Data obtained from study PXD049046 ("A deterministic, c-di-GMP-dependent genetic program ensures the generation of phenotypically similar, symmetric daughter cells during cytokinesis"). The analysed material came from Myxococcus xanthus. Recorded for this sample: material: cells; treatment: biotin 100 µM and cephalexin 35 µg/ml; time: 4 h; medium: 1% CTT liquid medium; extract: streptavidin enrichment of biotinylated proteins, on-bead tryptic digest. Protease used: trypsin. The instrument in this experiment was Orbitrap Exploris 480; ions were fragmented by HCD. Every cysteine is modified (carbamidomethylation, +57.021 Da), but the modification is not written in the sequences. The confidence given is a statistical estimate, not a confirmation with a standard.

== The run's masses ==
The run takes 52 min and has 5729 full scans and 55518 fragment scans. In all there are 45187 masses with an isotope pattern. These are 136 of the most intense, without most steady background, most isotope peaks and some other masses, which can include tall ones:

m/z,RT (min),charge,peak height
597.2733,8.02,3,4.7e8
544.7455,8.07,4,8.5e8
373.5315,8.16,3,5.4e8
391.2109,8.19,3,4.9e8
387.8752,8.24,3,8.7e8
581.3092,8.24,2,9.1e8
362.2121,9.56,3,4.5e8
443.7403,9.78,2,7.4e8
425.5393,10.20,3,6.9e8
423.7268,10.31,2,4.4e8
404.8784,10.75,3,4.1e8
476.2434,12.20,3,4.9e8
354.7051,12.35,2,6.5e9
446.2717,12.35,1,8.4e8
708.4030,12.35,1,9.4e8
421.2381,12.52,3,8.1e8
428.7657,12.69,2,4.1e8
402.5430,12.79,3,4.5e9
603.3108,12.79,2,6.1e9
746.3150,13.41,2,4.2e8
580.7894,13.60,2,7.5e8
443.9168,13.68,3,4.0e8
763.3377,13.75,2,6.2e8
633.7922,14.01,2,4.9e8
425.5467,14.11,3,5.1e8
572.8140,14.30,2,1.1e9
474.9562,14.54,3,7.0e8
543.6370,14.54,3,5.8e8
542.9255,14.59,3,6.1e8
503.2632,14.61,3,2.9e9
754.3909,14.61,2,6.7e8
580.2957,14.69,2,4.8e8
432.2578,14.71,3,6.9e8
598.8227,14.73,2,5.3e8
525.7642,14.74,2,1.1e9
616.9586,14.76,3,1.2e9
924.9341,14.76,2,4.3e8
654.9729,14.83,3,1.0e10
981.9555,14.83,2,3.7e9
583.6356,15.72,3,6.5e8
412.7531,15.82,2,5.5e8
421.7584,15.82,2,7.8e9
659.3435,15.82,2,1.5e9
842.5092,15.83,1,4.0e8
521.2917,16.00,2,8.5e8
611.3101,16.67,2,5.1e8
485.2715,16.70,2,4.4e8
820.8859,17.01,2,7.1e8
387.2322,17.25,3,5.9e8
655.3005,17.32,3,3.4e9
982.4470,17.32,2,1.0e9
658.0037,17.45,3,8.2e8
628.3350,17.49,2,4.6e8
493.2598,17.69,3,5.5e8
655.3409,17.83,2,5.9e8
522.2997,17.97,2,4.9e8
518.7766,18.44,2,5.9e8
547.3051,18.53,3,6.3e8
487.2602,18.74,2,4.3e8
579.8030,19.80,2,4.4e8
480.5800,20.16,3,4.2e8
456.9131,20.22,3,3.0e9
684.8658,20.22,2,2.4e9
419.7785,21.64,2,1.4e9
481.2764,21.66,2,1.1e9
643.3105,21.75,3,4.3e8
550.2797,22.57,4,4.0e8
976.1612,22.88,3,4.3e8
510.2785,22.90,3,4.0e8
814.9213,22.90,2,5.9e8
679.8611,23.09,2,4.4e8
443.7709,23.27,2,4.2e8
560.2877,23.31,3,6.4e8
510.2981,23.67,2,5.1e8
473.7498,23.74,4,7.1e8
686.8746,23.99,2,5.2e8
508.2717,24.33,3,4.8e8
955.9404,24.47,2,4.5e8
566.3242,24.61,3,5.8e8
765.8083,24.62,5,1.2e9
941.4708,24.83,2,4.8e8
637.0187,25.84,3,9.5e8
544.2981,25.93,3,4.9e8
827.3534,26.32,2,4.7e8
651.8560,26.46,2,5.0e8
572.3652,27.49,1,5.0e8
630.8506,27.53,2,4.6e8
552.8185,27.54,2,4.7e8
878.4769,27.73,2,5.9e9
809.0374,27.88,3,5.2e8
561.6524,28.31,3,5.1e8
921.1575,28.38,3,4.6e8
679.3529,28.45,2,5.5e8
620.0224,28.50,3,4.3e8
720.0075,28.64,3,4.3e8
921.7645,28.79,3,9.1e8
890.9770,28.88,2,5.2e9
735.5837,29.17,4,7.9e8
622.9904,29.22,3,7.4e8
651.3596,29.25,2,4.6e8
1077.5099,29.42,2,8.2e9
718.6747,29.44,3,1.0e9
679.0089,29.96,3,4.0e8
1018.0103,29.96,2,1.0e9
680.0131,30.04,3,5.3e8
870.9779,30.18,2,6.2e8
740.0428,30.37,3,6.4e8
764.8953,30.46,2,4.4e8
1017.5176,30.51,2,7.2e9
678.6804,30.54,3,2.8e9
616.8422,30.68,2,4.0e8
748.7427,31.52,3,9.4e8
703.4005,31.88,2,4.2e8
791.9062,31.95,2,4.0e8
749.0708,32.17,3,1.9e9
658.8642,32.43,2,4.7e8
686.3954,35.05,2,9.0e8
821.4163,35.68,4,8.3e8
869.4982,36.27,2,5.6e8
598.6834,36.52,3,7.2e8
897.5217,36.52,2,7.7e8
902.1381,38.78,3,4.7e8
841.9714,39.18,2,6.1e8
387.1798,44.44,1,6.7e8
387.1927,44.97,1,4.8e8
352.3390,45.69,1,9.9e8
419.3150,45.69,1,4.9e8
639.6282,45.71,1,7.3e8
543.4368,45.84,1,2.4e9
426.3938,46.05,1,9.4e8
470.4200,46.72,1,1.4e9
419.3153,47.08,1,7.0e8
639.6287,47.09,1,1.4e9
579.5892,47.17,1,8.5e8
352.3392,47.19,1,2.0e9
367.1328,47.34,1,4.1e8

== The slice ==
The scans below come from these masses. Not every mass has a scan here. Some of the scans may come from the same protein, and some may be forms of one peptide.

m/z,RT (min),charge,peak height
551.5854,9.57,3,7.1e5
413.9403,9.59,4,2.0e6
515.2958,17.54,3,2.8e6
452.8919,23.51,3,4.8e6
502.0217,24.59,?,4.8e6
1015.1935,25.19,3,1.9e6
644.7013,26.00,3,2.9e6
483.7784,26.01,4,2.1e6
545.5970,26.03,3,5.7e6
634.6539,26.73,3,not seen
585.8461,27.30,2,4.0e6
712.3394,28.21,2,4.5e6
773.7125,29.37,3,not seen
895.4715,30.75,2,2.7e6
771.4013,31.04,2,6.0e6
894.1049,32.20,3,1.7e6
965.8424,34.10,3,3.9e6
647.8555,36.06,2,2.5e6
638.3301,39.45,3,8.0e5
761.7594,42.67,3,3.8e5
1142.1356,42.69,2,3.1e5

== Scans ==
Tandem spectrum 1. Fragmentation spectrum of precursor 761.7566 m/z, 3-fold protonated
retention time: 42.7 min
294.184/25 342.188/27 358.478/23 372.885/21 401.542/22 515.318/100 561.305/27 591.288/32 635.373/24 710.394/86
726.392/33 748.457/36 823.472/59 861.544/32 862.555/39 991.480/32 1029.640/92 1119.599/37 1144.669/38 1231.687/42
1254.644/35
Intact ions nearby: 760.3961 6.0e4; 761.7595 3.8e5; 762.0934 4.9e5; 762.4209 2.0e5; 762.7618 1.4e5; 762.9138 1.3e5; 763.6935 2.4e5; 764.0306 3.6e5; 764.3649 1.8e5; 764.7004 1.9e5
Peak labels:
mz,ion
294.184,y_2 +FK
635.373,y_5 +EVI
748.457,y_6 +I
861.544,y_7 +L
1029.640,y_9 +PA
515.318,y_9^2
1144.669,y_10 +D
1231.687,y_11 +S
710.394,b_7
823.472,b_8 +I
1254.644,b_12
Proposed sequence: IPGTPPFIQTSDPALIEVIFK - 90%
Source protein: Cytochrome P450 hydroxylase (taH, Q9X7G9)

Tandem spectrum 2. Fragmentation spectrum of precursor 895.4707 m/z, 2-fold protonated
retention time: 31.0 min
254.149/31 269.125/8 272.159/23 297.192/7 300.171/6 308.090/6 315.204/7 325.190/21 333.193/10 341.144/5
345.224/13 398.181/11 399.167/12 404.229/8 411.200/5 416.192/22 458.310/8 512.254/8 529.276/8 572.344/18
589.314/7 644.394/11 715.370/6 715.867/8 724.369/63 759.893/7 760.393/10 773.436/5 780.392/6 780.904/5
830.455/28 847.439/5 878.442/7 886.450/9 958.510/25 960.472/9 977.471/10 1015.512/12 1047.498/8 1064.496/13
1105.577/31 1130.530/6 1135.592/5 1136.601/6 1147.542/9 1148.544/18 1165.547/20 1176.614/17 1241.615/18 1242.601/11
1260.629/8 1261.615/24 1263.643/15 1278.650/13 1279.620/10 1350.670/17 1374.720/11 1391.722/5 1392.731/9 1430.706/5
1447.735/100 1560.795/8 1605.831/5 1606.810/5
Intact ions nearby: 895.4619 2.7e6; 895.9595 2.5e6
Peak labels:
mz,ion
345.224,y_3 +LGR
458.310,y_4 +L
644.394,y_5 +W
773.436,y_6 +E
830.455,y_7 +G
958.510,y_8 +Q
1105.577,y_9 +F
1176.614,y_10 +A
1263.643,y_11 +S
1350.670,y_12 +S
1447.735,y_13 +P
724.369,y_13^2
759.893,y_14^2 +A
1605.831,y_15 +S
272.159,b_3 +LAS
960.472,b_10
1430.706,y_13-NH3
715.370,y_13-H2O^2
715.867,y_13-NH3^2
254.149,b_3-H2O
325.190,b_4-H2O
886.450,prec-H2O^2
300.171,int(WL)
760.393,y_14^2+i
Proposed sequence: LASAPSSAFQGEWLLGR - 90%
Source protein: Lipoprotein (MXAN_0659, Q1DEJ6)

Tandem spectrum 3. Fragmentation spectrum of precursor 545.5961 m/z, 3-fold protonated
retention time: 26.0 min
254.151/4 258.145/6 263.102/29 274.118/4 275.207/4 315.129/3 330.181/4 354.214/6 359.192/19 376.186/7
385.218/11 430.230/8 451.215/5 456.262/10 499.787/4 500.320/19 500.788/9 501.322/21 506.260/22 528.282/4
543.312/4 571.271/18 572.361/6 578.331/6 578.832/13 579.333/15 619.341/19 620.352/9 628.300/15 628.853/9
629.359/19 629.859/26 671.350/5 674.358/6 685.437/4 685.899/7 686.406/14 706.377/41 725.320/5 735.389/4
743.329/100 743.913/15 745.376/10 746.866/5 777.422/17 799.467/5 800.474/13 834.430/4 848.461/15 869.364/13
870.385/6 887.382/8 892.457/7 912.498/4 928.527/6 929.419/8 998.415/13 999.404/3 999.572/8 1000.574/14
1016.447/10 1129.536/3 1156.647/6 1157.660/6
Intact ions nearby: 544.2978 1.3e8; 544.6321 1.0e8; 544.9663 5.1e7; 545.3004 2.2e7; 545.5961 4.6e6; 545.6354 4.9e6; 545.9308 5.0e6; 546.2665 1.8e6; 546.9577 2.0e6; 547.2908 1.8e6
Peak labels:
mz,ion
359.192,y_3 +DPK
506.260,y_4 +F
619.341,y_5 +L
706.377,y_6 +S
892.457,y_7 +W
385.218,b_3 +RVE
456.262,b_4 +A
628.300,b_6 +DG
743.329,b_7 +D
929.419,b_8 +W
1016.447,b_9 +S
1129.536,b_10 +L
725.320,b_7-H2O
998.415,b_9-H2O
999.404,b_9-NH3
376.186,int(LFD)
Proposed sequence: RVEADGDWSLFDPK - 99%
Source protein: Ribonucleoside-diphosphate reductase (MXAN_5057, Q1D2B1)

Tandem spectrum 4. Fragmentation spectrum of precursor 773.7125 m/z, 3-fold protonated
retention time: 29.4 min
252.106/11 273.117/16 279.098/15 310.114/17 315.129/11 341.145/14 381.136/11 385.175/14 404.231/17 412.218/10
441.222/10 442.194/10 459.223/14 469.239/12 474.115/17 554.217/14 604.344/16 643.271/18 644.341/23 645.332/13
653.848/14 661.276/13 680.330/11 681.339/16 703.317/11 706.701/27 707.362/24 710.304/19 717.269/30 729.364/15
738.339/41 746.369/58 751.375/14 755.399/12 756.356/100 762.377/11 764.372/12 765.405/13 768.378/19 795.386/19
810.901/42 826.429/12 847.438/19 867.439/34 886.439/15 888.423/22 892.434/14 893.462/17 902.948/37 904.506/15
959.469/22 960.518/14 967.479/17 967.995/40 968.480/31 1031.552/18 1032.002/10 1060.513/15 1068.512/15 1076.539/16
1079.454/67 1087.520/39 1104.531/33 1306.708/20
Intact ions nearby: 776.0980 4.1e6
Peak labels:
mz,ion
680.330,y_6
751.375,y_7 +A
888.423,y_8 +H
959.469,y_9 +A
1087.520,y_11 +GA
746.369,y_15^2
810.901,y_16^2 +E
867.439,y_17^2 +L
902.948,y_18^2 +A
967.479,y_19^2 +E
273.117,int(SGQ)
315.129,int(GQE)
Proposed sequence: LSGQEALEGFTVGAAHASFAEAR - 90%
Source protein: Lipoprotein (MXAN_0659, Q1DEJ6)

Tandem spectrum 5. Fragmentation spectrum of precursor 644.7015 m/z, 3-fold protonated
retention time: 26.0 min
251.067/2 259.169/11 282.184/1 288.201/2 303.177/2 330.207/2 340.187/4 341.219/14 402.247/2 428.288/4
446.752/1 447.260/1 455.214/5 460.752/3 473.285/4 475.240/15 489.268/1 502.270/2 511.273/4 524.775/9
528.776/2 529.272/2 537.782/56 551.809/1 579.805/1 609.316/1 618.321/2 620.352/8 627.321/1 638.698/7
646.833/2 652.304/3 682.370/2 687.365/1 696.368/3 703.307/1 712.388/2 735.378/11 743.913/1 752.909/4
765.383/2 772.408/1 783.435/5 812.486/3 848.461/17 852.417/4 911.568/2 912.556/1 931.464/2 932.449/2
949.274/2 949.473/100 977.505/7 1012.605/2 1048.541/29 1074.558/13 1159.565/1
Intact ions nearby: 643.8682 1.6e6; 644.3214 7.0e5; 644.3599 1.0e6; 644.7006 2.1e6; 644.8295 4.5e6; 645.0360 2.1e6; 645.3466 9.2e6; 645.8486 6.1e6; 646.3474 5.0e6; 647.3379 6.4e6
Peak labels:
mz,ion
428.288,y_4
812.486,y_8
1012.605,y_10 +TV
783.435,b_7
460.752,b_8^2 +H
511.273,b_9^2 +T
618.321,b_11^2 +VD
646.833,b_12^2 +G
696.368,b_13^2 +V
752.909,b_14^2 +L
502.270,b_9-H2O^2
551.809,b_10-H2O^2
609.316,b_11-H2O^2
687.365,b_13-H2O^2
743.913,b_14-H2O^2
638.698,prec-H2O^3
Proposed sequence: LREEIAAHTVDGVLPLAK - 90%
Source protein: Cytochrome P450 hydroxylase (taH, Q9X7G9)
Looks chimeric with: IQVPSLNFSER [z=2] - b_3 341.219, y_5 652.304, y_6 765.383, y_7 852.417, y_8 949.473, y_9 1048.541

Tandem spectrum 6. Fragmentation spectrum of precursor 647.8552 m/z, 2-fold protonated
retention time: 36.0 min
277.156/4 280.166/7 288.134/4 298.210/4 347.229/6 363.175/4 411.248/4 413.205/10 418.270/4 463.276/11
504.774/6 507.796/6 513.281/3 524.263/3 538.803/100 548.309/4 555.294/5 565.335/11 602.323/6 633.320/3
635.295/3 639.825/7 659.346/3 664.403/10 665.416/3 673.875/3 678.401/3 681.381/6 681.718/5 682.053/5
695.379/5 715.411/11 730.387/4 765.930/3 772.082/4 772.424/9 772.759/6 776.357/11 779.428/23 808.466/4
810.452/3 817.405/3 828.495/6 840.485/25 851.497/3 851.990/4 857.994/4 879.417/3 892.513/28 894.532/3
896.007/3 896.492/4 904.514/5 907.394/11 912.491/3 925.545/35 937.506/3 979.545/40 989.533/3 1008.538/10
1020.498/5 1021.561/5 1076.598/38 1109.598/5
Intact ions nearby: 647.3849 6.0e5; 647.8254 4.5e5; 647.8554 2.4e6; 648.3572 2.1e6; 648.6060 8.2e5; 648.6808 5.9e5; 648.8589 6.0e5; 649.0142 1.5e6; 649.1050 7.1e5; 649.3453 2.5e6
Peak labels:
mz,ion
347.229,y_3 +SLK
418.270,y_4 +A
565.335,y_5 +F
664.403,y_6 +V
779.428,y_7 +D
892.513,y_8 +L
979.545,y_9 +S
1076.598,y_10 +P
538.803,y_10^2
548.309,y_5-NH3
413.205,int(PSLD)
Proposed sequence: AFPSLDVFASLK - 99%
Source protein: Cytochrome P450 hydroxylase (taH, Q9X7G9)

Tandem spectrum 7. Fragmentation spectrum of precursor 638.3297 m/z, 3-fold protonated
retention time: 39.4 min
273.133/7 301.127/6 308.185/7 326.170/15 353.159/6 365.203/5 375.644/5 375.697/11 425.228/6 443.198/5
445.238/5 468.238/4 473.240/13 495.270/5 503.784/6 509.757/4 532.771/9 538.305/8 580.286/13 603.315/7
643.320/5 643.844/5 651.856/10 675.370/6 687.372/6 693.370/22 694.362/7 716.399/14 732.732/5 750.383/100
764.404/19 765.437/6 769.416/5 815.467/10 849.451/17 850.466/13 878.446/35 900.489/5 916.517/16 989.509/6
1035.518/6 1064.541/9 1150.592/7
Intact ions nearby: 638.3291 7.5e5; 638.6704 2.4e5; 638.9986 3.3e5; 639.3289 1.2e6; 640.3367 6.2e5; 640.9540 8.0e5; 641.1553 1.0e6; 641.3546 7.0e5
Peak labels:
mz,ion
425.228,y_3 +FMK
538.305,y_4 +L
750.383,y_6 +PD
375.697,y_6^2
849.451,y_7 +V
1035.518,y_8 +W
353.159,b_3 +THN
580.286,b_5 +LN
693.370,b_6 +L
764.404,b_7 +A
878.446,b_8 +N
1064.541,b_9 +W
532.771,b_9^2
509.757,y_8-NH3^2
675.370,b_6-H2O
273.133,int(NW-CO)
301.127,int(NW)
326.170,int(PDL)
473.240,int(PDLF)
Proposed sequence: THNLNLANWVPDLFMK - 99%
Source protein: Ribonucleoside-diphosphate reductase (MXAN_5057, Q1D2B1)

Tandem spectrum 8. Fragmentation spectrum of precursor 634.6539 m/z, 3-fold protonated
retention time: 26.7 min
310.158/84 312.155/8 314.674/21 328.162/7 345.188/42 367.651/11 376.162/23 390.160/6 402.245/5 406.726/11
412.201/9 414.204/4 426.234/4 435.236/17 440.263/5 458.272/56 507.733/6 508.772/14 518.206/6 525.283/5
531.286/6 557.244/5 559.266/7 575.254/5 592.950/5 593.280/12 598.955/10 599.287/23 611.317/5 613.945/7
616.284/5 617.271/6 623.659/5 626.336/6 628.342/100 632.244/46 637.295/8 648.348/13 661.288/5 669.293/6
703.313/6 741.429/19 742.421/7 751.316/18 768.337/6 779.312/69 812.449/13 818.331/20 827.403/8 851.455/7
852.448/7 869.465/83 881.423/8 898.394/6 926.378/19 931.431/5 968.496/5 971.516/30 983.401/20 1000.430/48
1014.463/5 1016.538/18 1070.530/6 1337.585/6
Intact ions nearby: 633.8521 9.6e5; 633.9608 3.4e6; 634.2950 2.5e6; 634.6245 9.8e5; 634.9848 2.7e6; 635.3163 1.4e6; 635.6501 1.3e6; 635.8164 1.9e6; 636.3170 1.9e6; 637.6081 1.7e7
Peak labels:
mz,ion
402.245,y_3 +NLR
531.286,y_4 +E
628.342,y_5 +P
314.674,y_5^2
741.429,y_6 +L
971.516,y_8 +TE
575.254,b_6
703.313,b_7 +Q
818.331,b_8 +D
931.431,b_9 +I
611.317,y_5-NH3
852.448,y_7-H2O
557.244,b_6-H2O
1014.463,b_10-H2O
Proposed sequence: MAEGSVQDITELPENLR - 90%
Source protein: Ribonucleoside-diphosphate reductase (MXAN_5057, Q1D2B1)

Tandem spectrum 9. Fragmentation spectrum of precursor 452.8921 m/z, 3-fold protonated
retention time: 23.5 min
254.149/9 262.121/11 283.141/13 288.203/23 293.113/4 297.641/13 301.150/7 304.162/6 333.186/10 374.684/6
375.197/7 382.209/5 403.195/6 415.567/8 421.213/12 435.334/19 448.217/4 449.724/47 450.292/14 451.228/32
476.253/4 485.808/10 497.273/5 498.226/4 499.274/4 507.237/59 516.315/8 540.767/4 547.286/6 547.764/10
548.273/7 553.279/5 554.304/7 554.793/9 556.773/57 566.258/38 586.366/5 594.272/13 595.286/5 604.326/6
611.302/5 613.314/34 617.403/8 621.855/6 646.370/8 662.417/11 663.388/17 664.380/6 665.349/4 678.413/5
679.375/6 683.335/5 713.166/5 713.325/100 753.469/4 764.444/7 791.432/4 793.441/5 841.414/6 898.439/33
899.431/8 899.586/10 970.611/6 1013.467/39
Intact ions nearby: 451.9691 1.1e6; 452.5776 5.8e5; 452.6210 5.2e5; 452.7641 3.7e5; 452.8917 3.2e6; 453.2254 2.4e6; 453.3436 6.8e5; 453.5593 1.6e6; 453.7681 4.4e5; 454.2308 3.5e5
Peak labels:
mz,ion
304.162,y_2 +ER
451.228,y_3 +F
566.258,y_4 +D
713.325,y_5 +F
841.414,y_6 +K
421.213,y_6^2
898.439,y_7 +G
449.724,y_7^2
1013.467,y_8 +D
507.237,y_8^2
556.773,y_9^2 +V
613.314,y_10^2 +L
498.226,y_8-H2O^2
547.764,y_9-H2O^2
301.150,int(DGK)
448.217,int(DGKF)
Proposed sequence: MLVDGKFDFER - 99%
Source protein: Ribonucleoside-diphosphate reductase (MXAN_5057, Q1D2B1)

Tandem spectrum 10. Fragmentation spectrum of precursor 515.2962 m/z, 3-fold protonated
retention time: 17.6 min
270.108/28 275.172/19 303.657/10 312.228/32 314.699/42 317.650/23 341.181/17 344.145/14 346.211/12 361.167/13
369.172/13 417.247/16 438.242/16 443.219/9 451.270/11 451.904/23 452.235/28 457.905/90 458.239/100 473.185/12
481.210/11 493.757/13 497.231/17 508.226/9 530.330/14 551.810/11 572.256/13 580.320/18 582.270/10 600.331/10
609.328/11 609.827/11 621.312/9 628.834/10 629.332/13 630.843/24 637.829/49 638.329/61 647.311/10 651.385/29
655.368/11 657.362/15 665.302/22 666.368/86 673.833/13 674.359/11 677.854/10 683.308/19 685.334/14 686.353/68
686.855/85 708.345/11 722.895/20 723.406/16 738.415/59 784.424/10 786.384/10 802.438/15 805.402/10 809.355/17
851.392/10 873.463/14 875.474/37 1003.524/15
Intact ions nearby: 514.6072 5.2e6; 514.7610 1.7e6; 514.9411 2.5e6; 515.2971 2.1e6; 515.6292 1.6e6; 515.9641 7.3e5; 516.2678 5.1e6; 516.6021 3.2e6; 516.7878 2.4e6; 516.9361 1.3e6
Peak labels:
mz,ion
275.172,y_3 +AGK
346.211,y_4 +A
417.247,y_5 +A
530.330,y_6 +L
873.463,y_9 +DEV
551.810,y_11^2 +TK
580.320,y_12^2 +G
630.843,y_13^2 +T
666.368,y_14^2 +A
722.895,y_15^2 +L
458.239,b_9^2
657.362,y_14-H2O^2
344.145,int(DEV)
Proposed sequence: VLATGTKDEVLAAAGK - 99%
Source protein: Lipoprotein (MXAN_0659, Q1DEJ6)
Looks chimeric with: VAPGDVQHSSLLYR [z=3] - y_3 451.270, y_5 651.385, y_6 738.415, y_7 875.474

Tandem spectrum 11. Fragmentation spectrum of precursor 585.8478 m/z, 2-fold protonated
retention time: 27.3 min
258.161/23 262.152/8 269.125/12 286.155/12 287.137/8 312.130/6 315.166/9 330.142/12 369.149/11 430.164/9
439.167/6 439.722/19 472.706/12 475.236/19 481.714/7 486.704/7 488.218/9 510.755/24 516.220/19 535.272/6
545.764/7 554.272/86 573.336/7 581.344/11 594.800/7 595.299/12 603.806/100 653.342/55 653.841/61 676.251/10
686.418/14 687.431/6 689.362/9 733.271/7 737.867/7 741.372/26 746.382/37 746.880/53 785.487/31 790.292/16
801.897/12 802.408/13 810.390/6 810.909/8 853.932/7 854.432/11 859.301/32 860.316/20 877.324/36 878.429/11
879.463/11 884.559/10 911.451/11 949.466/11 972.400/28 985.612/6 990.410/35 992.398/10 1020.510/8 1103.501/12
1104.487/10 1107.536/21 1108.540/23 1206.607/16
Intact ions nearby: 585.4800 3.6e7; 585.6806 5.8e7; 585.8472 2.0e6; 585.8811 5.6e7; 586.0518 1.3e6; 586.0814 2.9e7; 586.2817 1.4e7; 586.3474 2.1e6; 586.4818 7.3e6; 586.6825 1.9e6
Peak labels:
mz,ion
573.336,y_5
686.418,y_6 +L
785.487,y_7 +V
884.559,y_8 +V
985.612,y_9 +T
287.137,b_3 +ANT
269.125,b_3-H2O
Proposed sequence: ANTVVLDVLAR - 90%
Source protein: Lipoprotein (MXAN_0659, Q1DEJ6)

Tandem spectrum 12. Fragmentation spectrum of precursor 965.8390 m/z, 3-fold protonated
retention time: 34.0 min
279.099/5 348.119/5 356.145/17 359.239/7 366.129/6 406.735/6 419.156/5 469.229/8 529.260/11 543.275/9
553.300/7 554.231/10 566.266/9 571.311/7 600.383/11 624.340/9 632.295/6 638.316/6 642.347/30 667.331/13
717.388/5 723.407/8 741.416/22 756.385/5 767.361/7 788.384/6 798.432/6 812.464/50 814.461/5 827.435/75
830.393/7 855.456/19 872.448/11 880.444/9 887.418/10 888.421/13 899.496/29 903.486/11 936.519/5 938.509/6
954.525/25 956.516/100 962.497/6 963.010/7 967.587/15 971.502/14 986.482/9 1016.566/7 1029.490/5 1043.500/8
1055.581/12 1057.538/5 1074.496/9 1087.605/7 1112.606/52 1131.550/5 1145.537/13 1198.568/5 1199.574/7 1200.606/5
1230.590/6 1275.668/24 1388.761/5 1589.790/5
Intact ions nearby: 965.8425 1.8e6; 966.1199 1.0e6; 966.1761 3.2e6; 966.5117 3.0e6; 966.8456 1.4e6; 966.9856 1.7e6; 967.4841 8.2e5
Peak labels:
mz,ion
359.239,y_3 +ALR
600.383,y_6 +AAV
812.464,y_8 +PD
406.735,y_8^2
899.496,y_9 +S
956.516,y_10 +G
1055.581,y_11 +V
1112.606,y_12 +G
1275.668,y_13 +Y
1388.761,y_14 +L
872.448,y_17^2 +PEE
971.502,y_19^2 +PT
529.260,b_6
642.347,b_7 +L
741.416,b_8 +V
798.432,b_9 +G
855.456,b_10 +G
954.525,b_11 +V
938.509,y_10-H2O
962.497,y_19-H2O^2
624.340,b_7-H2O
723.407,b_8-H2O
936.519,b_11-H2O
356.145,int(PEE)
469.229,int(PEEL)
632.295,int(PEELY)
667.331,int(PTPEEL)
Proposed sequence: VASAEALVGGVPTPEELYGVGSPDAAVALR - 99%
Source protein: Zinc finger/thioredoxin putative domain-containing protein (MXAN_5813, Q1D073)

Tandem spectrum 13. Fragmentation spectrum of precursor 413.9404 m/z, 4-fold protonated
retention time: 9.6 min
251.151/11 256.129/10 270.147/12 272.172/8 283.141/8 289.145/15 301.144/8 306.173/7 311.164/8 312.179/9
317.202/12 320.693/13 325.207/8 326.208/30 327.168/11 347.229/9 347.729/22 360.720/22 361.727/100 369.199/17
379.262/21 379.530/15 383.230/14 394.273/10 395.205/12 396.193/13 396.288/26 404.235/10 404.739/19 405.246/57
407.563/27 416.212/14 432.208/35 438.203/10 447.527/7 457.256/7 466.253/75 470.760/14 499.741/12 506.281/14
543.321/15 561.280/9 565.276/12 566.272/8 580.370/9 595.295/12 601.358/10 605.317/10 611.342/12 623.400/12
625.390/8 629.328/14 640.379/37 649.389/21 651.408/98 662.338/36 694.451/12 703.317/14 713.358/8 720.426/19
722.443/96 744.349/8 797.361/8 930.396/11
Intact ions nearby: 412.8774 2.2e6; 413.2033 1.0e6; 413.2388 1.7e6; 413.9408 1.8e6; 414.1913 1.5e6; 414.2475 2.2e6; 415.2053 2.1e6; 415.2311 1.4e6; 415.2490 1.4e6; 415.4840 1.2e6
Peak labels:
mz,ion
312.179,y_2 +HR
369.199,y_3 +G
466.253,y_4 +P
595.295,y_5 +E
797.361,y_7 +SD
447.527,y_11^3
289.145,y_5-H2O^2
561.280,b_6-NH3
Proposed sequence: GAALHQDYSDEPGHR - 90%
Source protein: Lipoprotein (MXAN_0659, Q1DEJ6)

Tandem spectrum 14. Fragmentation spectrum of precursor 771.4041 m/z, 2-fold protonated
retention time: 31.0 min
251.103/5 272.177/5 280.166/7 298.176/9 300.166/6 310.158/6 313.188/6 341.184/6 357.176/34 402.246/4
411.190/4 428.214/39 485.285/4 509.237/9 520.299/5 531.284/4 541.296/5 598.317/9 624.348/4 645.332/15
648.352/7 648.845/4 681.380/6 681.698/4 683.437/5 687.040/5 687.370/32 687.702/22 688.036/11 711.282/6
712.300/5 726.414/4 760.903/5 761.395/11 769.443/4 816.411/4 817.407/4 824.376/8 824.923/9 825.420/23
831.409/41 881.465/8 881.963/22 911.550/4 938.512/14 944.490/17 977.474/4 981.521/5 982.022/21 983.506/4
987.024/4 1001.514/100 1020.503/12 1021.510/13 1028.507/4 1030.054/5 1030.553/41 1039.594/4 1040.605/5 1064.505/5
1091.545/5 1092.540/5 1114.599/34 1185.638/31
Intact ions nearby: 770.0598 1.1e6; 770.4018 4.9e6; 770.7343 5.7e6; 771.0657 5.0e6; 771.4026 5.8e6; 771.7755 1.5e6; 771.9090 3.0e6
Peak labels:
mz,ion
402.246,y_3 +NIR
531.284,y_4 +E
645.332,y_5 +N
831.409,y_6 +W
944.490,y_7 +L
1001.514,y_8 +G
1114.599,y_9 +L
1185.638,y_10 +A
357.176,b_3 +DLQ
428.214,b_4 +A
541.296,b_5 +L
598.317,b_6 +G
983.506,y_8-H2O
648.352,y_11-H2O^2
648.845,y_11-NH3^2
411.190,b_4-NH3
313.188,int(LQA)
Proposed sequence: DLQALGLWNENIR - 99%
Source protein: Ribonucleoside-diphosphate reductase (MXAN_5057, Q1D2B1)

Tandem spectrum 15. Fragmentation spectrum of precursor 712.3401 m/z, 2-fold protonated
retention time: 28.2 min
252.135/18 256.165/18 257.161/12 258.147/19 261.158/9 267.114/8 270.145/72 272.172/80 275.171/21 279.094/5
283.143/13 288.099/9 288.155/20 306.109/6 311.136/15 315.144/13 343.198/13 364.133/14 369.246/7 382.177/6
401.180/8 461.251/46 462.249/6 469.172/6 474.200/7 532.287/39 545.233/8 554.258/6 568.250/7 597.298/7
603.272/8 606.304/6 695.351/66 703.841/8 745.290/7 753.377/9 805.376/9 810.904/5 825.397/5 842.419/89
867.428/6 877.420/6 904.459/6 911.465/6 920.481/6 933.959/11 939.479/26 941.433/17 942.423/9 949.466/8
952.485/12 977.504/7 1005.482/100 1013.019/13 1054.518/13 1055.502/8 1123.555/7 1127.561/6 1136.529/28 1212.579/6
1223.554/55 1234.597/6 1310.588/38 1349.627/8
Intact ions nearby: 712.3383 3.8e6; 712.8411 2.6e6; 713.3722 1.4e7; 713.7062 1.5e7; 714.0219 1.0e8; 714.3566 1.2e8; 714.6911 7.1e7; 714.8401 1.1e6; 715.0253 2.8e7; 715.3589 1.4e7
Peak labels:
mz,ion
275.171,y_2 +QK
461.251,y_3 +W
532.287,y_4 +A
695.351,y_5 +Y
842.419,y_6 +F
1005.482,y_7 +Y
1136.529,y_8 +M
1223.554,y_9 +S
1310.588,y_10 +S
288.155,b_3 +LSS
257.161,y_2-H2O
258.147,y_2-NH3
825.397,y_6-NH3
603.272,y_9-H2O^2
270.145,b_3-H2O
283.143,int(YF-CO)
288.099,int(SSM-H2O)
306.109,int(SSM)
311.136,int(YF)
315.144,int(WQ)
382.177,int(FYA)
469.172,int(SSMY)
474.200,int(YFY)
Proposed sequence: LSSMYFYAWQK - 99%
Source protein: Ribonucleoside-diphosphate reductase (MXAN_5057, Q1D2B1)

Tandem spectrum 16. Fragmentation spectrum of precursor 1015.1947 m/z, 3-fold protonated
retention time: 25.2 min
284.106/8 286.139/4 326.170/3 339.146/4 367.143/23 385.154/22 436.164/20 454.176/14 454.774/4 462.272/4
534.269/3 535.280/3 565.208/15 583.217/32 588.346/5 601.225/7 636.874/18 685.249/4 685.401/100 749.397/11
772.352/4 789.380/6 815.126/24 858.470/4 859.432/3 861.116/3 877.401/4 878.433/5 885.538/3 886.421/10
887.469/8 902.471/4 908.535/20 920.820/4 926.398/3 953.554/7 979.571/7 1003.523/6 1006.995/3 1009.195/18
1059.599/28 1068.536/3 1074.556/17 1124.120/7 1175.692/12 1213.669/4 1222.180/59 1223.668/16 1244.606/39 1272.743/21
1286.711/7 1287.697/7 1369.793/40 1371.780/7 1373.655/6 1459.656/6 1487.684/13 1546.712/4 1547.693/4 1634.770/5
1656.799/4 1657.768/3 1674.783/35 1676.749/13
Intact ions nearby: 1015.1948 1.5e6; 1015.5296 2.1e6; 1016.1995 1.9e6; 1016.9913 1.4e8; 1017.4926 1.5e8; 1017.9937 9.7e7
Peak labels: none
Proposed sequence: no confident match

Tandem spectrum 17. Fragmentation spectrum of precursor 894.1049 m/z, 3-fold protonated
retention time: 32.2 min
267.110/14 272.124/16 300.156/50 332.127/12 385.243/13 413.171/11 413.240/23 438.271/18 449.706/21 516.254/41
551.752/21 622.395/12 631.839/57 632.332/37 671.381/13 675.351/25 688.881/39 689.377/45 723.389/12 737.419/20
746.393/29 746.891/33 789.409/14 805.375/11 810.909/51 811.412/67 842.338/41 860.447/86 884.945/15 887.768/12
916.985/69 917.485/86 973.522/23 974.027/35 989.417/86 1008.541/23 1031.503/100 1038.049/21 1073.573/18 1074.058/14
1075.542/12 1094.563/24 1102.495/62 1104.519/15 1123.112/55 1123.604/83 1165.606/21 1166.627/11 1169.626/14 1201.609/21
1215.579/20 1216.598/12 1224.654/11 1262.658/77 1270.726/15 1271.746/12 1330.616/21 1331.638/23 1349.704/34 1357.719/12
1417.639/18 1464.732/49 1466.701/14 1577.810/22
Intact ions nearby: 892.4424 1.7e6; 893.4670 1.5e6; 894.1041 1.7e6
Peak labels:
mz,ion
438.271,y_3 +YKK
622.395,y_5 +AI
737.419,y_6 +D
1094.563,y_9 +DEL
1165.606,y_10 +A
1262.658,y_11 +P
631.839,y_11^2
1349.704,y_12 +S
675.351,y_12^2
1464.732,y_13 +D
1577.810,y_14 +L
789.409,y_14^2
267.110,b_2 +HE
842.338,b_7
989.417,b_8 +F
1102.495,b_9 +L
551.752,b_9^2
1215.579,b_10 +L
1330.616,b_11 +D
1417.639,b_12 +S
413.171,b_7-NH3^2
887.768,prec-H2O^3
300.156,int(LDA)
413.240,int(LDAI)
Proposed sequence: HEQLSSCFLLDSPADELDAIYKK selected as M+1 - 99%
Source protein: Ribonucleoside-diphosphate reductase (MXAN_5057, Q1D2B1)

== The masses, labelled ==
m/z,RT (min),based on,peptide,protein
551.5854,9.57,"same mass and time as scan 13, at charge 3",GAALHQDYSDEPGHR,Lipoprotein (Q1DEJ6)
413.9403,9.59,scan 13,GAALHQDYSDEPGHR,Lipoprotein (Q1DEJ6)
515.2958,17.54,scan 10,VLATGTKDEVLAAAGK,Lipoprotein (Q1DEJ6)
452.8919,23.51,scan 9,MLVDGKFDFER,Ribonucleoside-diphosphate reductase (Q1D2B1)
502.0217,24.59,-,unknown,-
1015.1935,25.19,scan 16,unknown,-
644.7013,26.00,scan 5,LREEIAAHTVDGVLPLAK,taH
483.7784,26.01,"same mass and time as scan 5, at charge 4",LREEIAAHTVDGVLPLAK,taH
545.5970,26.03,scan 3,RVEADGDWSLFDPK,Ribonucleoside-diphosphate reductase (Q1D2B1)
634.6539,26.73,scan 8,MAEGSVQDITELPENLR,Ribonucleoside-diphosphate reductase (Q1D2B1)
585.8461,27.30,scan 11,ANTVVLDVLAR,Lipoprotein (Q1DEJ6)
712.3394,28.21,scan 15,LSSMYFYAWQK,Ribonucleoside-diphosphate reductase (Q1D2B1)
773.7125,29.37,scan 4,LSGQEALEGFTVGAAHASFAEAR,Lipoprotein (Q1DEJ6)
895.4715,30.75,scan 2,LASAPSSAFQGEWLLGR,Lipoprotein (Q1DEJ6)
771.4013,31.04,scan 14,DLQALGLWNENIR,Ribonucleoside-diphosphate reductase (Q1D2B1)
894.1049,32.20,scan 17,HEQLSSCFLLDSPADELDAIYKK selected as M+1,Ribonucleoside-diphosphate reductase (Q1D2B1)
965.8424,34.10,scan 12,VASAEALVGGVPTPEELYGVGSPDAAVALR,Zinc finger/thioredoxin putative domain-containing protein (Q1D073)
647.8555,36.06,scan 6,AFPSLDVFASLK,taH
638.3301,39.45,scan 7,THNLNLANWVPDLFMK,Ribonucleoside-diphosphate reductase (Q1D2B1)
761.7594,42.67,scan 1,IPGTPPFIQTSDPALIEVIFK,taH
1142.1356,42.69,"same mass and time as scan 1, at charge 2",IPGTPPFIQTSDPALIEVIFK,taH

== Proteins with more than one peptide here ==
- Scans 1, 5 and 6: 3 peptides of Cytochrome P450 hydroxylase (taH, Q9X7G9). These scans cover residues 65-85, 221-232 and 312-329 of its 475 residues.
- Scans 2, 4, 10, 11 and 13: 5 peptides of Lipoprotein (MXAN_0659, Q1DEJ6). These scans cover residues 99-114, 162-178, 358-372, 405-415 and 530-552 of its 600 residues.
- Scans 3, 7, 8, 9, 14, 15 and 17: 7 peptides of Ribonucleoside-diphosphate reductase (MXAN_5057, Q1D2B1). These scans cover residues 207-229, 319-348, 450-460, 639-651, 656-672 and 715-725 of its 785 residues.